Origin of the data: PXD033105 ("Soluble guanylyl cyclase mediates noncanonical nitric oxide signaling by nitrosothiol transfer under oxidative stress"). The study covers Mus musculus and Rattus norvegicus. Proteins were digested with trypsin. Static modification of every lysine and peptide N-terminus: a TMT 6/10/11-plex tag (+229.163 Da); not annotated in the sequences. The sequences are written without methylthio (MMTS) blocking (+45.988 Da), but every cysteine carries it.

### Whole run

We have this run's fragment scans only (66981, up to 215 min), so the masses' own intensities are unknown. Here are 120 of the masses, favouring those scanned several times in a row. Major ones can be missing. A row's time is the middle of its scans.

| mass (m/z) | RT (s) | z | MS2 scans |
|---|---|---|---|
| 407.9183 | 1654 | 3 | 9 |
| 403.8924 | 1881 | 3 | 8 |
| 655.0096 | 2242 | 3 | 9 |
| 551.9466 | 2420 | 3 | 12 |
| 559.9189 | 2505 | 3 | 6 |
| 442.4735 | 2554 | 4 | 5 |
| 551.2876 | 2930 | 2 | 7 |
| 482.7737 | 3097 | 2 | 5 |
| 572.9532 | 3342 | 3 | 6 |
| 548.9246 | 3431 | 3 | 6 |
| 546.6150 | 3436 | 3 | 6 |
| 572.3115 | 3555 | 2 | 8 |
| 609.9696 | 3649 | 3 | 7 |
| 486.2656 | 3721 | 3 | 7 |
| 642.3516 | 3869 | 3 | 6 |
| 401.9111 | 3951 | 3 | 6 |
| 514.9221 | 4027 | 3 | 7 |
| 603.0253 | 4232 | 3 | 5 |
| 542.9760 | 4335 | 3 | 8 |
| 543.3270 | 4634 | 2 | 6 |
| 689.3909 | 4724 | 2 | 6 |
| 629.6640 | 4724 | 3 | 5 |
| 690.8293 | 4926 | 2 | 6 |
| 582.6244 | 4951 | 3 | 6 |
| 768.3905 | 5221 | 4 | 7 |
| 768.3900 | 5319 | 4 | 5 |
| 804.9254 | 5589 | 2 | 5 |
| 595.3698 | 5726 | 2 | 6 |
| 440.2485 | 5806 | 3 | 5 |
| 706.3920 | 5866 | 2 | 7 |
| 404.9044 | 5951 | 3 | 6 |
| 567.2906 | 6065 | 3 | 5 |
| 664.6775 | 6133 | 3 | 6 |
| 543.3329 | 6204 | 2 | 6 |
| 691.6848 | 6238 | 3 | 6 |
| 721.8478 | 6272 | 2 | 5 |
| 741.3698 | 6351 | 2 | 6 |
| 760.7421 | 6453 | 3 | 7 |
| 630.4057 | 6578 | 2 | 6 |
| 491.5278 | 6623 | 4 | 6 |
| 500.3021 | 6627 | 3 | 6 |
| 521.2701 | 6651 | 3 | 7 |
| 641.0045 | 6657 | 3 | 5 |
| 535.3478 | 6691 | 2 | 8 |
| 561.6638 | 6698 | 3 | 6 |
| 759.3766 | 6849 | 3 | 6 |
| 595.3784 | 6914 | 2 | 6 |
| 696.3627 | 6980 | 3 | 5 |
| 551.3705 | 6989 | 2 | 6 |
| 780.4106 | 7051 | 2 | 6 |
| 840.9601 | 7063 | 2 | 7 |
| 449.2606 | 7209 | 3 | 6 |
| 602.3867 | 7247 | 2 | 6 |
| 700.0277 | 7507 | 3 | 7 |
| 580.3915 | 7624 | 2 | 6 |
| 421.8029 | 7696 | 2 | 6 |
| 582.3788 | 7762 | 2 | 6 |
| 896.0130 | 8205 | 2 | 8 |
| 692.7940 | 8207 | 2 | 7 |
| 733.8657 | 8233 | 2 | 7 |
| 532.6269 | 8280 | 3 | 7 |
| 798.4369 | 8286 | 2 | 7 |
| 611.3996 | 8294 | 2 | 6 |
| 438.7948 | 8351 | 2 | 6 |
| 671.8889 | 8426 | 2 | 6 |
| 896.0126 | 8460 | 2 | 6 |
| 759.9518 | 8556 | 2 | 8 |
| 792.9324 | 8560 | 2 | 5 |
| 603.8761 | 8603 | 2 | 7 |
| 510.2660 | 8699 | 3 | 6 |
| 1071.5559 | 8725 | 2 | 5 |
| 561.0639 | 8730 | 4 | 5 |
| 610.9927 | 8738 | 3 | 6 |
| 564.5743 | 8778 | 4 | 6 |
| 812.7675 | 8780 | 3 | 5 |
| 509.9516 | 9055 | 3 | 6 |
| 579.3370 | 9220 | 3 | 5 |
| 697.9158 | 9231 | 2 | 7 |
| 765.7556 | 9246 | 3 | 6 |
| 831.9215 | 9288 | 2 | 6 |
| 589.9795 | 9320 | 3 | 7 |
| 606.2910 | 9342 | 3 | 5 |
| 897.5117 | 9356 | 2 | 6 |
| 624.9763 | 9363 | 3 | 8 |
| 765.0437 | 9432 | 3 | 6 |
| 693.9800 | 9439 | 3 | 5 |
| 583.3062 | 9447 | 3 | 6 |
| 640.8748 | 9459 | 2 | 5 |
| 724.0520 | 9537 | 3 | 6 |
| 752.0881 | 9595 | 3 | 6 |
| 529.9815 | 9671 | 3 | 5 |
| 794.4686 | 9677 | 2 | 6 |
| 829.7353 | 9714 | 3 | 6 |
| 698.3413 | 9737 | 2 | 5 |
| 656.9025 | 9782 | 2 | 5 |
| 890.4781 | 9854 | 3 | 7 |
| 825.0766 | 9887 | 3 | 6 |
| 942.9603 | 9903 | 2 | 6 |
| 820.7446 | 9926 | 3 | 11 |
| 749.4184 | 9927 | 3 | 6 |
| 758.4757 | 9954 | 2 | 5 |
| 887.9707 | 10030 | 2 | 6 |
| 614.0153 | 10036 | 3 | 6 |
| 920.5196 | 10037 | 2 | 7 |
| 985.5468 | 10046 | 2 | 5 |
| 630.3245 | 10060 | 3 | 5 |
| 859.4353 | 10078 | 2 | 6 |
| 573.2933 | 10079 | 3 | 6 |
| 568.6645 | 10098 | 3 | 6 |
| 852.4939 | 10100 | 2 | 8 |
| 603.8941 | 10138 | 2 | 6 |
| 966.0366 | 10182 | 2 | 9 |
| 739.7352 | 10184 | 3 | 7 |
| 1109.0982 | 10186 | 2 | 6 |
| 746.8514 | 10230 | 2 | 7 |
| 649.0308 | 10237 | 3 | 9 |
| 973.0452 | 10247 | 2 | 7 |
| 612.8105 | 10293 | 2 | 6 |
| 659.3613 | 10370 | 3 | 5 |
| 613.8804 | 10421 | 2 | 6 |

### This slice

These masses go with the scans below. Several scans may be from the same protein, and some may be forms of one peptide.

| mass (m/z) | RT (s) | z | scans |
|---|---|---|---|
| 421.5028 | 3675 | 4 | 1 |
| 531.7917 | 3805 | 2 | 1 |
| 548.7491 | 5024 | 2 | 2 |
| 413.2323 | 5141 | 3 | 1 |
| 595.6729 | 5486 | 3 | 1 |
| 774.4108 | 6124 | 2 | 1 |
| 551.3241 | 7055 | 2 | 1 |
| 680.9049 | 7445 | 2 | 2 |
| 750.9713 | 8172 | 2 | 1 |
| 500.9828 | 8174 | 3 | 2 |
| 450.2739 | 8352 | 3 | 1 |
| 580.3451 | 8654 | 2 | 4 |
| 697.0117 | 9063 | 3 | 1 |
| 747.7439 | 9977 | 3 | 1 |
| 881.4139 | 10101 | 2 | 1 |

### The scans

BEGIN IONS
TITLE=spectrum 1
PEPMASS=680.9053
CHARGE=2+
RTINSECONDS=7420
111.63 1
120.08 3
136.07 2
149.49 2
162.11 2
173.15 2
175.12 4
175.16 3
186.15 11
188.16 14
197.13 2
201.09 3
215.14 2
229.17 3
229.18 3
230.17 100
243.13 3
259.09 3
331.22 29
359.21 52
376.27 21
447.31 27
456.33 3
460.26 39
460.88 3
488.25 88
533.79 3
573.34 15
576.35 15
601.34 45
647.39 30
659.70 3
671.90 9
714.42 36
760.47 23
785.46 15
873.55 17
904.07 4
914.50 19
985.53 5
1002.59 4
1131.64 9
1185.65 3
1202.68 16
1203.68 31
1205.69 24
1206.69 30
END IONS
Rank 1: EEIDVVAK, probability 99%
From: NLR family, pyrin domain containing 4B (Nlrp4b, D4A1P8, Rattus norvegicus)
Assigned peaks: 230.17 [cleaved tag]; 488.25 [b2]; 359.21 [b1]; 601.34 [b3]; 460.26 [a2]; 331.22 [a1]; 447.31 [y2]; 760.47 [y5]; 376.27 [y1]; 914.50 [b6]; 873.55 [y6]; 573.34 [a3]; 671.90 [precursor-H2O^2+]; 985.53 [b7]; 1002.59 [y7]; 243.13 [EI internal]; 215.14 [EI-CO internal]

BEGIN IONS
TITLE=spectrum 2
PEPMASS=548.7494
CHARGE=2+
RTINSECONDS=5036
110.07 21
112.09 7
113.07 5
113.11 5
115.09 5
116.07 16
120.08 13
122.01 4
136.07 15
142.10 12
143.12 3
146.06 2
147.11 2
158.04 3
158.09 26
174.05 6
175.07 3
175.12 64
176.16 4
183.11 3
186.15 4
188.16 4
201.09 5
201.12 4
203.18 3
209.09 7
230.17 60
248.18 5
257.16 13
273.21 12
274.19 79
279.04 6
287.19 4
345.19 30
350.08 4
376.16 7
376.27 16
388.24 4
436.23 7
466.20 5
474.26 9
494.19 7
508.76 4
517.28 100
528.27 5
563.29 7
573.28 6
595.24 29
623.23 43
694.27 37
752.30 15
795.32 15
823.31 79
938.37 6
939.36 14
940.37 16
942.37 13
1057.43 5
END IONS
Rank 1: DCEAEVR, probability 99%
From: Serine/threonine-protein phosphatase 2A 65 kDa regulatory subunit A alpha isoform (Ppp2r1a, Q76MZ3, Mus musculus) (or a close relative)
Assigned peaks: 274.19 [y2]; 823.31 [b5]; 175.12 [y1]; 230.17 [cleaved tag]; 623.23 [b3]; 694.27 [b4]; 345.19 [b1]; 595.24 [a3]; 158.09 [y1-NH3]; 795.32 [a5]; 752.30 [y6]; 257.16 [y2-NH3]; 474.26 [y4]; 112.09 [immonium R-NH3]; 494.19 [b2]; 279.04 [CE internal]; 466.20 [a2]; 201.09 [EA internal]; 350.08 [CEA internal]

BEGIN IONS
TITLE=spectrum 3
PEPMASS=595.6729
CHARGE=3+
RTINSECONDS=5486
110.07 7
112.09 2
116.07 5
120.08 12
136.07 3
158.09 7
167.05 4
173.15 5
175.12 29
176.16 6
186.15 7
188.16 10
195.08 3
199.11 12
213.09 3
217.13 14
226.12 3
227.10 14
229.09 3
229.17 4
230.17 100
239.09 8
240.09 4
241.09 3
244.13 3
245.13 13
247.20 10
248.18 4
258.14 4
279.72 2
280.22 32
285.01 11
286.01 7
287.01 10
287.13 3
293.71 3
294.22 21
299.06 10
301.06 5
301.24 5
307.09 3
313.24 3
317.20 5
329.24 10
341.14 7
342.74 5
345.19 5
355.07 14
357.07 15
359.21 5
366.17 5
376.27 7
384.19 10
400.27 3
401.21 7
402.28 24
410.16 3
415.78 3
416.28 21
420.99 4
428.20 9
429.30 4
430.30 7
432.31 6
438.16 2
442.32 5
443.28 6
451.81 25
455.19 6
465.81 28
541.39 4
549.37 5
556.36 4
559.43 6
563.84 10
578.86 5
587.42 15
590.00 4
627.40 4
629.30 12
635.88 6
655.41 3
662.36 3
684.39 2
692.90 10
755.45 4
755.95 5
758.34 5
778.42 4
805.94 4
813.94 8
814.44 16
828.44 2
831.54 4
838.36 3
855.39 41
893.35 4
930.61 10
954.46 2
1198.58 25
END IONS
Rank 1: KPFVPENNPER, probability 99%
From: Surfeit locus protein 1 (Surf1, Q9QXU2, Rattus norvegicus)
Assigned peaks: 230.17 [cleaved tag]; 855.39 [y7]; 175.12 [y1]; 465.81 [b4^2+]; 1198.58 [y10]; 294.22 [b1^2+]; 416.28 [b3^2+]; 587.42 [b1]; 120.08 [immonium F]; 629.30 [y5]; 692.90 [b8^2+]; 930.61 [b4]; 384.19 [y3-NH3]; 428.20 [y7^2+]; 401.21 [y3]; 158.09 [y1-NH3]; 341.14 [PEN internal]; 635.88 [b7^2+]; 455.19 [PENN internal]; 559.43 [a1]; 342.74 [b2^2+]; 578.86 [b6^2+]; 758.34 [y6]; 590.00 [precursor-NH3^3+]; 805.94 [b10^2+]; 831.54 [b3]; 838.36 [y7-NH3]; 287.13 [y2-NH3]; 112.09 [immonium R-NH3]; 954.46 [y8]; 684.39 [b8-NH3^2+]

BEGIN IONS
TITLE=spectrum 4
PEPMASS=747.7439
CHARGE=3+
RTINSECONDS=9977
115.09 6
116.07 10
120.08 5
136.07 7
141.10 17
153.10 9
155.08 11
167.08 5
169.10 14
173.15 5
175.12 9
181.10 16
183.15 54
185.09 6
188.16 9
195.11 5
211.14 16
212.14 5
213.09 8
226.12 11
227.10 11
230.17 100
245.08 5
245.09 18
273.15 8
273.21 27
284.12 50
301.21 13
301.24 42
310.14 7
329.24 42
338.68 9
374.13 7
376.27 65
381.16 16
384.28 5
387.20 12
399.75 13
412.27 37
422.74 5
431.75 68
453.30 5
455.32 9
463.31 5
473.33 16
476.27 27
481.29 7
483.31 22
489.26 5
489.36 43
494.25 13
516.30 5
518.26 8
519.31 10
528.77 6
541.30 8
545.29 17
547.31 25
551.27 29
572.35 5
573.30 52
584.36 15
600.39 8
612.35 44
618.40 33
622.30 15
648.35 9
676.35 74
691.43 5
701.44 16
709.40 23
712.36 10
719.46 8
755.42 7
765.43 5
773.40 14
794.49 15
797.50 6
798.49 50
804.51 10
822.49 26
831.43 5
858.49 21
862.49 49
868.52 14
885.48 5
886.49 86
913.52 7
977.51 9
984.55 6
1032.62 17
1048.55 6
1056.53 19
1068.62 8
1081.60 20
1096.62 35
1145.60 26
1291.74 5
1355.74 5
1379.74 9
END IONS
Rank 1: VM(ox)AEPIPLPADPM(ox)ELK, probability 99%
From: Surfeit locus protein 1 (Surf1, Q9QXU2, Rattus norvegicus)
Assigned peaks: 230.17 [cleaved tag]; 886.49 [b6]; 676.35 [b4]; 431.75 [y5^2+]; 376.27 [y1]; 183.15 [PI-CO internal]; 573.30 [y8^2+]; 284.12 [PAD internal]; 798.49 [y5-CH4SO]; 862.49 [y5]; 612.35 [b4-CH4SO]; 489.36 [y2]; 301.24 [a1]; 329.24 [b1]; 412.27 [b2-CH4SO]; 1096.62 [b8]; 618.40 [y3]; 476.27 [b2]; 822.49 [b6-CH4SO]; 1145.60 [y8]; 547.31 [b3]; 709.40 [b5-CH4SO]; 483.31 [b3-CH4SO]; 858.49 [a6]; 1081.60 [y8-CH4SO]; 245.09 [PM(ox) internal]; 141.10 [PA-CO internal]; 1032.62 [b8-CH4SO]; 211.14 [PI internal]; 701.44 [y4-CH4SO]; 169.10 [PA internal]; 773.40 [b5]; 399.75 [y5-CH4SO^2+]; 227.10 [EP internal]; 519.31 [a3]; 648.35 [a4]; 1379.74 [b11]; 977.51 [y6]; 600.39 [y3-H2O]; 1068.62 [a8]; 541.30 [y8-CH4SO^2+]; 213.09 [DP internal]; 913.52 [y6-CH4SO]; 374.13 [PM(ox)E internal]; 185.09 [DP-CO internal]; 1048.55 [y7]; 984.55 [y7-CH4SO]; 489.26 [y6^2+]; 765.43 [y4]; 422.74 [y5-H2O^2+]; 1355.74 [y10]; 1291.74 [y10-CH4SO]

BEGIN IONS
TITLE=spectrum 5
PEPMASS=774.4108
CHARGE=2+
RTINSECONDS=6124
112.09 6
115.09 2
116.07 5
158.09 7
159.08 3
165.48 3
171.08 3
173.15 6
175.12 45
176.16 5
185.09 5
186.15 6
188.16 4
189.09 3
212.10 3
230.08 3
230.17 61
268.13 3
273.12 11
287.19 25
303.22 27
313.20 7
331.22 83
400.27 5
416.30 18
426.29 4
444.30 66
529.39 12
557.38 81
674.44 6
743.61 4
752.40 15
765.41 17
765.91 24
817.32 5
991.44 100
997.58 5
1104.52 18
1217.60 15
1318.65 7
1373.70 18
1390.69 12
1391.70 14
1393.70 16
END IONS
Rank 1: TLLPSTSGTGNDR, probability 90%
From: Transmembrane 7 superfamily member 3 (Tm7sf3, Q5FVF4, Rattus norvegicus)
Assigned peaks: 991.44 [y10]; 331.22 [b1]; 557.38 [b3]; 444.30 [b2]; 230.17 [cleaved tag]; 175.12 [y1]; 303.22 [a1]; 765.91 [precursor-H2O^2+ isotope]; 1104.52 [y11]; 416.30 [a2]; 1373.70 [b12]; 765.41 [precursor-H2O^2+]; 1217.60 [y12]; 529.39 [a3]; 273.12 [y2-NH3]; 158.09 [y1-NH3]; 112.09 [immonium R-NH3]; 185.09 [PS internal]; 426.29 [b2-H2O]; 171.08 [ST-H2O internal]; 159.08 [GT internal]; 230.08 [ND internal]; 189.09 [ST internal]

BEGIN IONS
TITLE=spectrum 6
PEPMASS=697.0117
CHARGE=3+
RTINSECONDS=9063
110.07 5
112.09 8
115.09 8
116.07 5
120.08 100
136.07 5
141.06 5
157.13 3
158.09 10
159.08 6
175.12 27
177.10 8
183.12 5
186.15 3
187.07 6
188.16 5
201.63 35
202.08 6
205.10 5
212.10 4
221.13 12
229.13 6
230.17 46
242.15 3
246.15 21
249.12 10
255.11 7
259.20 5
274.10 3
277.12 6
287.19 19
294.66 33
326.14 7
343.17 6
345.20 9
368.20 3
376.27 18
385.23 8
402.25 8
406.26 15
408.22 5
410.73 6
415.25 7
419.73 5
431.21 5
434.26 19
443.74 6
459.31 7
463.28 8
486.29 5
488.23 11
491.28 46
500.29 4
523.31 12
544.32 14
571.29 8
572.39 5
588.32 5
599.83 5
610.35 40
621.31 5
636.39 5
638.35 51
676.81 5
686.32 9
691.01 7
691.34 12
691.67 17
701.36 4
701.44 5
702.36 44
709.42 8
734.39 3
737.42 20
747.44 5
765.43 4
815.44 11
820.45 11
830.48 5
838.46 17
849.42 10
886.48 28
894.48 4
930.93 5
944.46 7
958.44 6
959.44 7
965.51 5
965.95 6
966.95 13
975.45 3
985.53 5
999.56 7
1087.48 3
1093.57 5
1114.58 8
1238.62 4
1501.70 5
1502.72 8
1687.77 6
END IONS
Rank 1: GFGFVTFENSADADRAR, probability 99%
From: RNA binding protein fox-1 homolog 2 (Rbfox2, A1A5R1, Rattus norvegicus) (or a close relative)
Assigned peaks: 120.08 [immonium F]; 638.35 [b4]; 491.28 [b3]; 230.17 [cleaved tag]; 610.35 [a4]; 201.63 [y3^2+]; 294.66 [y5^2+]; 175.12 [y1]; 246.15 [y2]; 737.42 [b5]; 287.19 [b1]; 434.26 [b2]; 838.46 [b6]; 691.67 [precursor-NH3^3+ isotope]; 406.26 [a2]; 221.13 [TF-CO internal]; 691.34 [precursor-NH3^3+]; 820.45 [b6-H2O]; 488.23 [y9^2+]; 249.12 [TF internal]; 158.09 [y1-NH3]; 686.32 [y6-NH3]; 112.09 [immonium R-NH3]; 177.10 [FG-CO internal]; 463.28 [a3]; 385.23 [y3-NH3]; 1114.58 [b8]; 1502.72 [b12 isotope]; 571.29 [y5-NH3]; 709.42 [a5]; 402.25 [y3]; 691.01 [precursor-H2O^3+]; 187.07 [AD internal]; 202.08 [NS internal]; 159.08 [SA internal]; 1687.77 [b14]; 343.17 [y6-H2O^2+]; 277.12 [FE internal]; 958.44 [y9-NH3]; 229.13 [y2-NH3]; 985.53 [b7]; 205.10 [FG internal]; 588.32 [y5]; 676.81 [y12^2+]; 1501.70 [b12]; 141.06 [SA-H2O internal]; 259.20 [a1]; 431.21 [y8^2+]; 1087.48 [y10-NH3]; 975.45 [y9]; 274.10 [SAD internal]

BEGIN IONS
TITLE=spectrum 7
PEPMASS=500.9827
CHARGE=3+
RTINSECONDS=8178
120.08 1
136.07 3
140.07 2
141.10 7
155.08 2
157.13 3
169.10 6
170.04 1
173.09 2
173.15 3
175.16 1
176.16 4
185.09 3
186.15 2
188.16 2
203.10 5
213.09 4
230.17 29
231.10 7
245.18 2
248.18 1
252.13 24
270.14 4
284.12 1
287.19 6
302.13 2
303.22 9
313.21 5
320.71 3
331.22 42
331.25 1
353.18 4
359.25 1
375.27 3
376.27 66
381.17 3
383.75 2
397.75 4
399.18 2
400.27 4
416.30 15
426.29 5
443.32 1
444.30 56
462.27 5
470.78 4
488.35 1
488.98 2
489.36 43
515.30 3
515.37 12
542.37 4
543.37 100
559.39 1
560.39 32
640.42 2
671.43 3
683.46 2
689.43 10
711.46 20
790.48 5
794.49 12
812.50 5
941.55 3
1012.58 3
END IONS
Rank 1: TLVPATEAIK, probability 99%
From: Prosaposin (Psap, P10960, Rattus norvegicus)
Assigned peaks: 543.37 [b3]; 376.27 [y1]; 444.30 [b2]; 489.36 [y2]; 331.22 [b1]; 560.39 [y3]; 230.17 [cleaved tag]; 252.13 [PAT-H2O internal]; 711.46 [b5]; 416.30 [a2]; 794.49 [b6-H2O]; 515.37 [a3]; 689.43 [y4]; 303.22 [a1]; 231.10 [TE internal]; 141.10 [PA-CO internal]; 169.10 [PA internal]; 426.29 [b2-H2O]; 812.50 [b6]; 203.10 [TE-CO internal]; 790.48 [y5]; 470.78 [y7-H2O^2+]; 213.09 [TE-H2O internal]; 270.14 [PAT internal]; 1012.58 [b8]; 671.43 [y4-H2O]; 941.55 [b7]; 173.09 [AT internal]; 683.46 [a5]; 640.42 [b4]; 245.18 [y2^2+]; 399.18 [PATE internal]; 302.13 [ATE internal]; 155.08 [AT-H2O internal]; 284.12 [ATE-H2O internal]; 359.25 [y1-NH3]

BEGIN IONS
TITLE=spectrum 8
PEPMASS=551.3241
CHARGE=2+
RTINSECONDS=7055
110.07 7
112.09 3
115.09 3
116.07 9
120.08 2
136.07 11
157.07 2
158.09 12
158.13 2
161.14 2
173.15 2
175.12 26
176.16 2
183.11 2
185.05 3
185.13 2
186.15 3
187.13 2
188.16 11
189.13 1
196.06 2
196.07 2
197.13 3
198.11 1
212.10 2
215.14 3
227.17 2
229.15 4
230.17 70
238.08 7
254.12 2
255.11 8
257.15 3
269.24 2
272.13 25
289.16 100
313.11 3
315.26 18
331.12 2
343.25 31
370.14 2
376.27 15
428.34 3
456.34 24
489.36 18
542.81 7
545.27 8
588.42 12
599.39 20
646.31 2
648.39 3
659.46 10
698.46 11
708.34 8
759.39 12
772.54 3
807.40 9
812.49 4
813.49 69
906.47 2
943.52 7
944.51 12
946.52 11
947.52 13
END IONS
Rank 1: LLDELNR, probability 55% or ILVQEDR, probability 10%
More than one sequence is compatible with the scan.
From: Deoxyribonuclease-1 (Dnase1, P21704, Rattus norvegicus), if the peptide is right
Assigned peaks (top candidate): 289.16 [y2]; 230.17 [cleaved tag]; 813.49 [b5]; 343.25 [b1]; 175.12 [y1]; 272.13 [y2-NH3]; 456.34 [b2]; 315.26 [a1]; 759.39 [y6]; 158.09 [y1-NH3]; 542.81 [precursor-NH3^2+]; 428.34 [a2]; 112.09 [immonium R-NH3]; 646.31 [y5]

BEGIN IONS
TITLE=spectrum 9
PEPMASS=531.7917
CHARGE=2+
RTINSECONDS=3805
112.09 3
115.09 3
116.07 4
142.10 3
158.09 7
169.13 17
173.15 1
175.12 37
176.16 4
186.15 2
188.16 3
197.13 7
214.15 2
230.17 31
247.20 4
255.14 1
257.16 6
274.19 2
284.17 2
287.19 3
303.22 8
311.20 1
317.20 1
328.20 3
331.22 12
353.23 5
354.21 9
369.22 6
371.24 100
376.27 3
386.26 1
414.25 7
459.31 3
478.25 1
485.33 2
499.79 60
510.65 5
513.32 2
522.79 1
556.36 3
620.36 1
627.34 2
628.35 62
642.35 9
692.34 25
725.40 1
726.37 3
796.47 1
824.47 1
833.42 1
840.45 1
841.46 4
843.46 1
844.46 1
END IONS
Rank 1: TM(ox)VDPVR, probability 95%
From: Surfeit locus protein 1 (Surf1, Q9QXU2, Rattus norvegicus)
Assigned peaks: 371.24 [y3]; 628.35 [b4-CH4SO]; 499.79 [precursor-CH4SO^2+]; 175.12 [y1]; 230.17 [cleaved tag]; 692.34 [b4]; 169.13 [PV-CO internal]; 331.22 [b1]; 354.21 [y3-NH3]; 303.22 [a1]; 158.09 [y1-NH3]; 414.25 [b2-CH4SO]; 197.13 [PV internal]; 257.16 [y2-NH3]; 353.23 [y3-H2O]; 112.09 [immonium R-NH3]; 274.19 [y2]; 513.32 [b3-CH4SO]; 478.25 [b2]; 522.79 [precursor-H2O^2+]; 824.47 [b6-CH4SO]; 725.40 [b5-CH4SO]

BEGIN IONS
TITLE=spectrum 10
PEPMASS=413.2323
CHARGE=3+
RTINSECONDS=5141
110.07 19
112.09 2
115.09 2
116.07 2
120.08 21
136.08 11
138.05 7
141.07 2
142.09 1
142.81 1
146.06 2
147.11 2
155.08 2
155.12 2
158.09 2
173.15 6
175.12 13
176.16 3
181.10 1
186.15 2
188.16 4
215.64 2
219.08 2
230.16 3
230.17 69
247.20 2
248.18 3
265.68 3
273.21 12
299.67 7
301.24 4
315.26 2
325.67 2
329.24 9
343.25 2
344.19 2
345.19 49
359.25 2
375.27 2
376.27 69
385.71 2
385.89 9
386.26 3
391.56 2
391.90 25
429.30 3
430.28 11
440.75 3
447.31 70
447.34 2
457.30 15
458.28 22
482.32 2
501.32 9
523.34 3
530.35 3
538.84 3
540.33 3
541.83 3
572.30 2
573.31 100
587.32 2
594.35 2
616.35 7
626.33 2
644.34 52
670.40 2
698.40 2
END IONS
Rank 1: DLDAM(ox)AK, probability 99%
From: Surfeit locus protein 1 (Surf1, Q9QXU2, Rattus norvegicus)
Assigned peaks: 573.31 [b3]; 447.31 [y2]; 376.27 [y1]; 230.17 [cleaved tag]; 644.34 [b4]; 345.19 [b1]; 391.90 [precursor-CH4SO^3+]; 458.28 [b2]; 430.28 [a2]; 616.35 [a4]; 429.30 [y2-H2O]; 530.35 [y3-CH4SO]; 594.35 [y3]; 626.33 [b4-H2O]; 359.25 [y1-NH3]; 219.08 [AM(ox) internal]; 215.64 [y2-NH3^2+]

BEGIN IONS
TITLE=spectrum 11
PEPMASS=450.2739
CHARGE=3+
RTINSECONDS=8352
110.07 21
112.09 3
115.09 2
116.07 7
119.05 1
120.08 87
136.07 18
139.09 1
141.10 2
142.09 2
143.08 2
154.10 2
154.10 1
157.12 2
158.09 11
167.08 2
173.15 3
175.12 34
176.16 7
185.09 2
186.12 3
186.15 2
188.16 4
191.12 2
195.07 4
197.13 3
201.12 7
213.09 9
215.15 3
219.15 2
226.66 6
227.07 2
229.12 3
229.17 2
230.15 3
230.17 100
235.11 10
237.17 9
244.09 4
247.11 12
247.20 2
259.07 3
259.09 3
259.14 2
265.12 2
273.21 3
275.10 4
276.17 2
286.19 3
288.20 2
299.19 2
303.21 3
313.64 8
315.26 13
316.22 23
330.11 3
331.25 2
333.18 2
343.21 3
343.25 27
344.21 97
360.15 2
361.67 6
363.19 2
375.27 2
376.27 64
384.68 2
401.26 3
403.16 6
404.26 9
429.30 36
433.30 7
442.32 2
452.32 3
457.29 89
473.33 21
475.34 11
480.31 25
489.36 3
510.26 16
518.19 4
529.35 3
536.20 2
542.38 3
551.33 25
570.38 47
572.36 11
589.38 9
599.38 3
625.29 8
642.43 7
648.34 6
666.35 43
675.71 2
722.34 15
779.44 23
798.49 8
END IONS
Rank 1: NLILTYNLR, probability 95%
From: Voltage-gated delayed rectifier potassium channel KCNH1 (Kcnh1, Q63472, Rattus norvegicus)
Assigned peaks: 230.17 [cleaved tag]; 344.21 [b1]; 457.29 [b2]; 570.38 [b3]; 666.35 [y5]; 429.30 [a2]; 175.12 [y1]; 316.22 [a1]; 779.44 [y6]; 136.07 [immonium Y]; 158.09 [y1-NH3]; 648.34 [y5-H2O]; 112.09 [immonium R-NH3]; 542.38 [a3]; 288.20 [y2]

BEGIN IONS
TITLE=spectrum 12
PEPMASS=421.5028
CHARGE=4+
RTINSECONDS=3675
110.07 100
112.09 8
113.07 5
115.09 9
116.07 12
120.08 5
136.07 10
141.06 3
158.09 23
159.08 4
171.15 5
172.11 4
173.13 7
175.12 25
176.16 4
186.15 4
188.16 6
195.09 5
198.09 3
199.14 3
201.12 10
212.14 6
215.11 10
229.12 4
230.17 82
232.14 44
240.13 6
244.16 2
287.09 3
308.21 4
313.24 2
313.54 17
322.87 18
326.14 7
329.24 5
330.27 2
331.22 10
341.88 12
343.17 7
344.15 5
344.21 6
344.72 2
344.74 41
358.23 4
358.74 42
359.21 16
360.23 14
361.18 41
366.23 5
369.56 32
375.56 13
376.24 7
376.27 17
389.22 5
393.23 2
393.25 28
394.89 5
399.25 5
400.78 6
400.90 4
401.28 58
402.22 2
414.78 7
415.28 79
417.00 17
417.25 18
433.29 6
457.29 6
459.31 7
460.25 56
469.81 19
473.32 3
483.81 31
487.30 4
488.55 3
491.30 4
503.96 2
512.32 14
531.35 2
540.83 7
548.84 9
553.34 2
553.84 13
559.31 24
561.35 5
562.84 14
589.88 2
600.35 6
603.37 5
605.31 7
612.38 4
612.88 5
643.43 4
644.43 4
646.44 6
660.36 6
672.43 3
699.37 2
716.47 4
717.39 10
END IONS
Rank 1: EKLHGTVVEGR, probability 99%
From: RNA binding protein fox-1 homolog 2 (Rbfox2, A1A5R1, Rattus norvegicus) (or a close relative)
Assigned peaks: 110.07 [immonium H]; 230.17 [cleaved tag]; 415.28 [b3^2+]; 460.25 [y4]; 232.14 [y2]; 358.74 [b2^2+]; 361.18 [y3]; 483.81 [b4^2+]; 175.12 [y1]; 559.31 [y5]; 158.09 [y1-NH3]; 417.25 [precursor-NH3^4+]; 322.87 [b4^3+]; 417.00 [precursor-H2O^4+]; 359.21 [b1]; 562.84 [b6^2+]; 512.32 [b5^2+]; 375.56 [b6^3+]; 553.84 [b6-H2O^2+]; 341.88 [b5^3+]; 201.12 [TV internal]; 717.39 [y7]; 331.22 [a1]; 215.11 [y2-NH3]; 112.09 [immonium R-NH3]; 343.17 [y3-H2O]; 173.13 [TV-CO internal]; 660.36 [y6]; 171.15 [VV-CO internal]; 603.37 [b7-H2O^2+]; 195.09 [HG internal]; 344.15 [y3-NH3]; 612.88 [b7^2+ isotope]; 716.47 [b2]; 612.38 [b7^2+]; 229.12 [VE internal]; 159.08 [GT internal]; 141.06 [GT-H2O internal]; 199.14 [VV internal]; 699.37 [y7-H2O]

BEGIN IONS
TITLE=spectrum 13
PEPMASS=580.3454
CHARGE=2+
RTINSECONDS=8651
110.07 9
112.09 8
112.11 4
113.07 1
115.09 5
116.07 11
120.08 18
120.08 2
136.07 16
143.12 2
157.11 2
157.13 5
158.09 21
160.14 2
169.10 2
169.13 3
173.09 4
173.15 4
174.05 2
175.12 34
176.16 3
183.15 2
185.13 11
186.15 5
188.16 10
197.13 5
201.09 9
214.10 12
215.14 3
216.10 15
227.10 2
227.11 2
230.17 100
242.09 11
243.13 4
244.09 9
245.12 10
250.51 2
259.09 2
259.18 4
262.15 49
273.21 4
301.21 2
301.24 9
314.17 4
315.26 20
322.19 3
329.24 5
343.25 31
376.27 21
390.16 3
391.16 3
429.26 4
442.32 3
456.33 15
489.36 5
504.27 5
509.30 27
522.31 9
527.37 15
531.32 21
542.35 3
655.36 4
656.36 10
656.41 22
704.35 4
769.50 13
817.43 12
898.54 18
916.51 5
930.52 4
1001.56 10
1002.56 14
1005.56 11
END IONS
Rank 1: LIAELESR, probability 99%
From: Surfeit locus protein 1 (Surf1, Q9QXU2, Rattus norvegicus)
Assigned peaks: 230.17 [cleaved tag]; 262.15 [y2]; 175.12 [y1]; 343.25 [b1]; 656.41 [b4]; 158.09 [y1-NH3]; 315.26 [a1]; 898.54 [b6]; 527.37 [b3]; 456.33 [b2]; 769.50 [b5]; 817.43 [y7]; 245.12 [y2-NH3]; 112.09 [immonium R-NH3]; 504.27 [y4]; 314.17 [IAE internal]; 704.35 [y6]; 157.11 [y1-H2O]

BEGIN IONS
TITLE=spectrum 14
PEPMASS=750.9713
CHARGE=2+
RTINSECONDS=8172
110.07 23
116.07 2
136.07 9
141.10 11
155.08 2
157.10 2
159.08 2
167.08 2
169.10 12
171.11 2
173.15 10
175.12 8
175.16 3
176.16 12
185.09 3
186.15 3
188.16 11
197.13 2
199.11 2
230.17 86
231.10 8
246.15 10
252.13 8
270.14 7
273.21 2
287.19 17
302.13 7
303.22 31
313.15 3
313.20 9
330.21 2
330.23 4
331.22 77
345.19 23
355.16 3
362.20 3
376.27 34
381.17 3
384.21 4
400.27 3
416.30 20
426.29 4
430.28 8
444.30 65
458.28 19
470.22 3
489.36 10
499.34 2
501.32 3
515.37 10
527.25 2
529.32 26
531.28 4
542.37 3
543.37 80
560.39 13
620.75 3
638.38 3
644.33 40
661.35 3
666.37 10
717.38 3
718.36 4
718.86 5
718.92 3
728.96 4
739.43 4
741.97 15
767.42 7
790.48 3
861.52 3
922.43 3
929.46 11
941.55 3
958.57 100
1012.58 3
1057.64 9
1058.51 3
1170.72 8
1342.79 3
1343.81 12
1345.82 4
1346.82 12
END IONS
Same neutral mass as scan 7, at another charge and at about the same time. Recurring here: that scan's b2, b3, b7, b8, y1, y2, y3 and y5.
Rank 1: TLVPATEAIK, probability 99%
From: Prosaposin (Psap, P10960, Rattus norvegicus)
Assigned peaks: 958.57 [y7]; 230.17 [cleaved tag]; 543.37 [b3]; 331.22 [b1]; 444.30 [b2]; 376.27 [y1]; 303.22 [a1]; 416.30 [a2]; 741.97 [precursor-H2O^2+]; 560.39 [y3]; 169.10 [PA internal]; 141.10 [PA-CO internal]; 489.36 [y2]; 515.37 [a3]; 1057.64 [y8]; 231.10 [TE internal]; 1170.72 [y9]; 252.13 [PAT-H2O internal]; 270.14 [PAT internal]; 302.13 [ATE internal]; 426.29 [b2-H2O]; 941.55 [b7]; 1012.58 [b8]; 790.48 [y5]; 861.52 [y6]; 470.22 [PATEA internal]; 197.13 [VP internal]

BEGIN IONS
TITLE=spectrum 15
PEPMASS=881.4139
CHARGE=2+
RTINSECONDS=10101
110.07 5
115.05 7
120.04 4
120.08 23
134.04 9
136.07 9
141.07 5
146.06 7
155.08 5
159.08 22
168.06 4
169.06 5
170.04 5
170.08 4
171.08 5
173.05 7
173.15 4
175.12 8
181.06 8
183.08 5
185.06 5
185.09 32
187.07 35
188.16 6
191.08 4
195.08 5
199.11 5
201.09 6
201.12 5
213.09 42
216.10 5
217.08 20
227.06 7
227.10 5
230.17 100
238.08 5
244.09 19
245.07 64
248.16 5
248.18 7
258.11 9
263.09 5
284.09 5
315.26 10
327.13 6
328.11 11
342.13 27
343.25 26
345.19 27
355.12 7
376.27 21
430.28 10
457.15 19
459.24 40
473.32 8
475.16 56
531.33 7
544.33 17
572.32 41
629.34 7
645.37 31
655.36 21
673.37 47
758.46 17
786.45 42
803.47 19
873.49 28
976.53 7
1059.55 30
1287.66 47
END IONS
Rank 1: LSTNIDADLDPDED, probability 99%
From: Triple QxxK/R motif-containing protein (Triqk, Q5EB66, Rattus norvegicus)
Assigned peaks: 230.17 [cleaved tag]; 245.07 [y2-H2O]; 475.16 [y4]; 1287.66 [b10]; 645.37 [b4]; 1059.55 [b8]; 873.49 [b6]; 342.13 [PDE internal]; 343.25 [b1]; 457.15 [y4-H2O]; 758.46 [b5]; 328.11 [DPD internal]; 430.28 [b2]; 315.26 [a1]; 134.04 [y1]; 531.33 [b3]; 263.09 [y2]

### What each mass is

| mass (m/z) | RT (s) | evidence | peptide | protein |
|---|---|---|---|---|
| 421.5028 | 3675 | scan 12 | EKLHGTVVEGR | Rbfox2 (or a close relative) |
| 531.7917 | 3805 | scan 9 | TM(ox)VDPVR | Surf1 |
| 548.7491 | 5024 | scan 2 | DCEAEVR | Ppp2r1a (or a close relative) |
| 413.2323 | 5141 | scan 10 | DLDAM(ox)AK | Surf1 |
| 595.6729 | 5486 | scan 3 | KPFVPENNPER | Surf1 |
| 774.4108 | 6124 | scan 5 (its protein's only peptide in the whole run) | TLLPSTSGTGNDR | Tm7sf3 (rests on one peptide) |
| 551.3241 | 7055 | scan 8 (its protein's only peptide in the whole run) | LLDELNR (uncertain) | Dnase1, if the peptide is right (rests on one peptide) |
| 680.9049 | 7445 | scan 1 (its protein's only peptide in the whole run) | EEIDVVAK | Nlrp4b (rests on one peptide) |
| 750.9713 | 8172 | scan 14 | TLVPATEAIK | Psap |
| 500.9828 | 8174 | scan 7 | TLVPATEAIK | Psap |
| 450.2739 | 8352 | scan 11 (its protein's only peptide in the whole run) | NLILTYNLR | Kcnh1 (rests on one peptide) |
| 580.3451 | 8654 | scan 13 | LIAELESR | Surf1 |
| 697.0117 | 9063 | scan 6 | GFGFVTFENSADADRAR | Rbfox2 (or a close relative) |
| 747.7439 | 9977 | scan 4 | VM(ox)AEPIPLPADPM(ox)ELK | Surf1 |
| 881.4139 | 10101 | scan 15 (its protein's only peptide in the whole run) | LSTNIDADLDPDED | Triqk (rests on one peptide) |

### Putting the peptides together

- Scans 3, 4, 9, 10 and 13: 5 peptides of Surfeit locus protein 1 (Surf1, Q9QXU2, Rattus norvegicus). These scans cover residues 97-120, 145-151, 220-230 and 237-243 of its 306 residues.
- Scans 6 and 12: 2 peptides of RNA binding protein fox-1 homolog 2 (Rbfox2, A1A5R1, Rattus norvegicus). These scans cover residues 203-230 of its 432 residues. Each could also come from a close relative.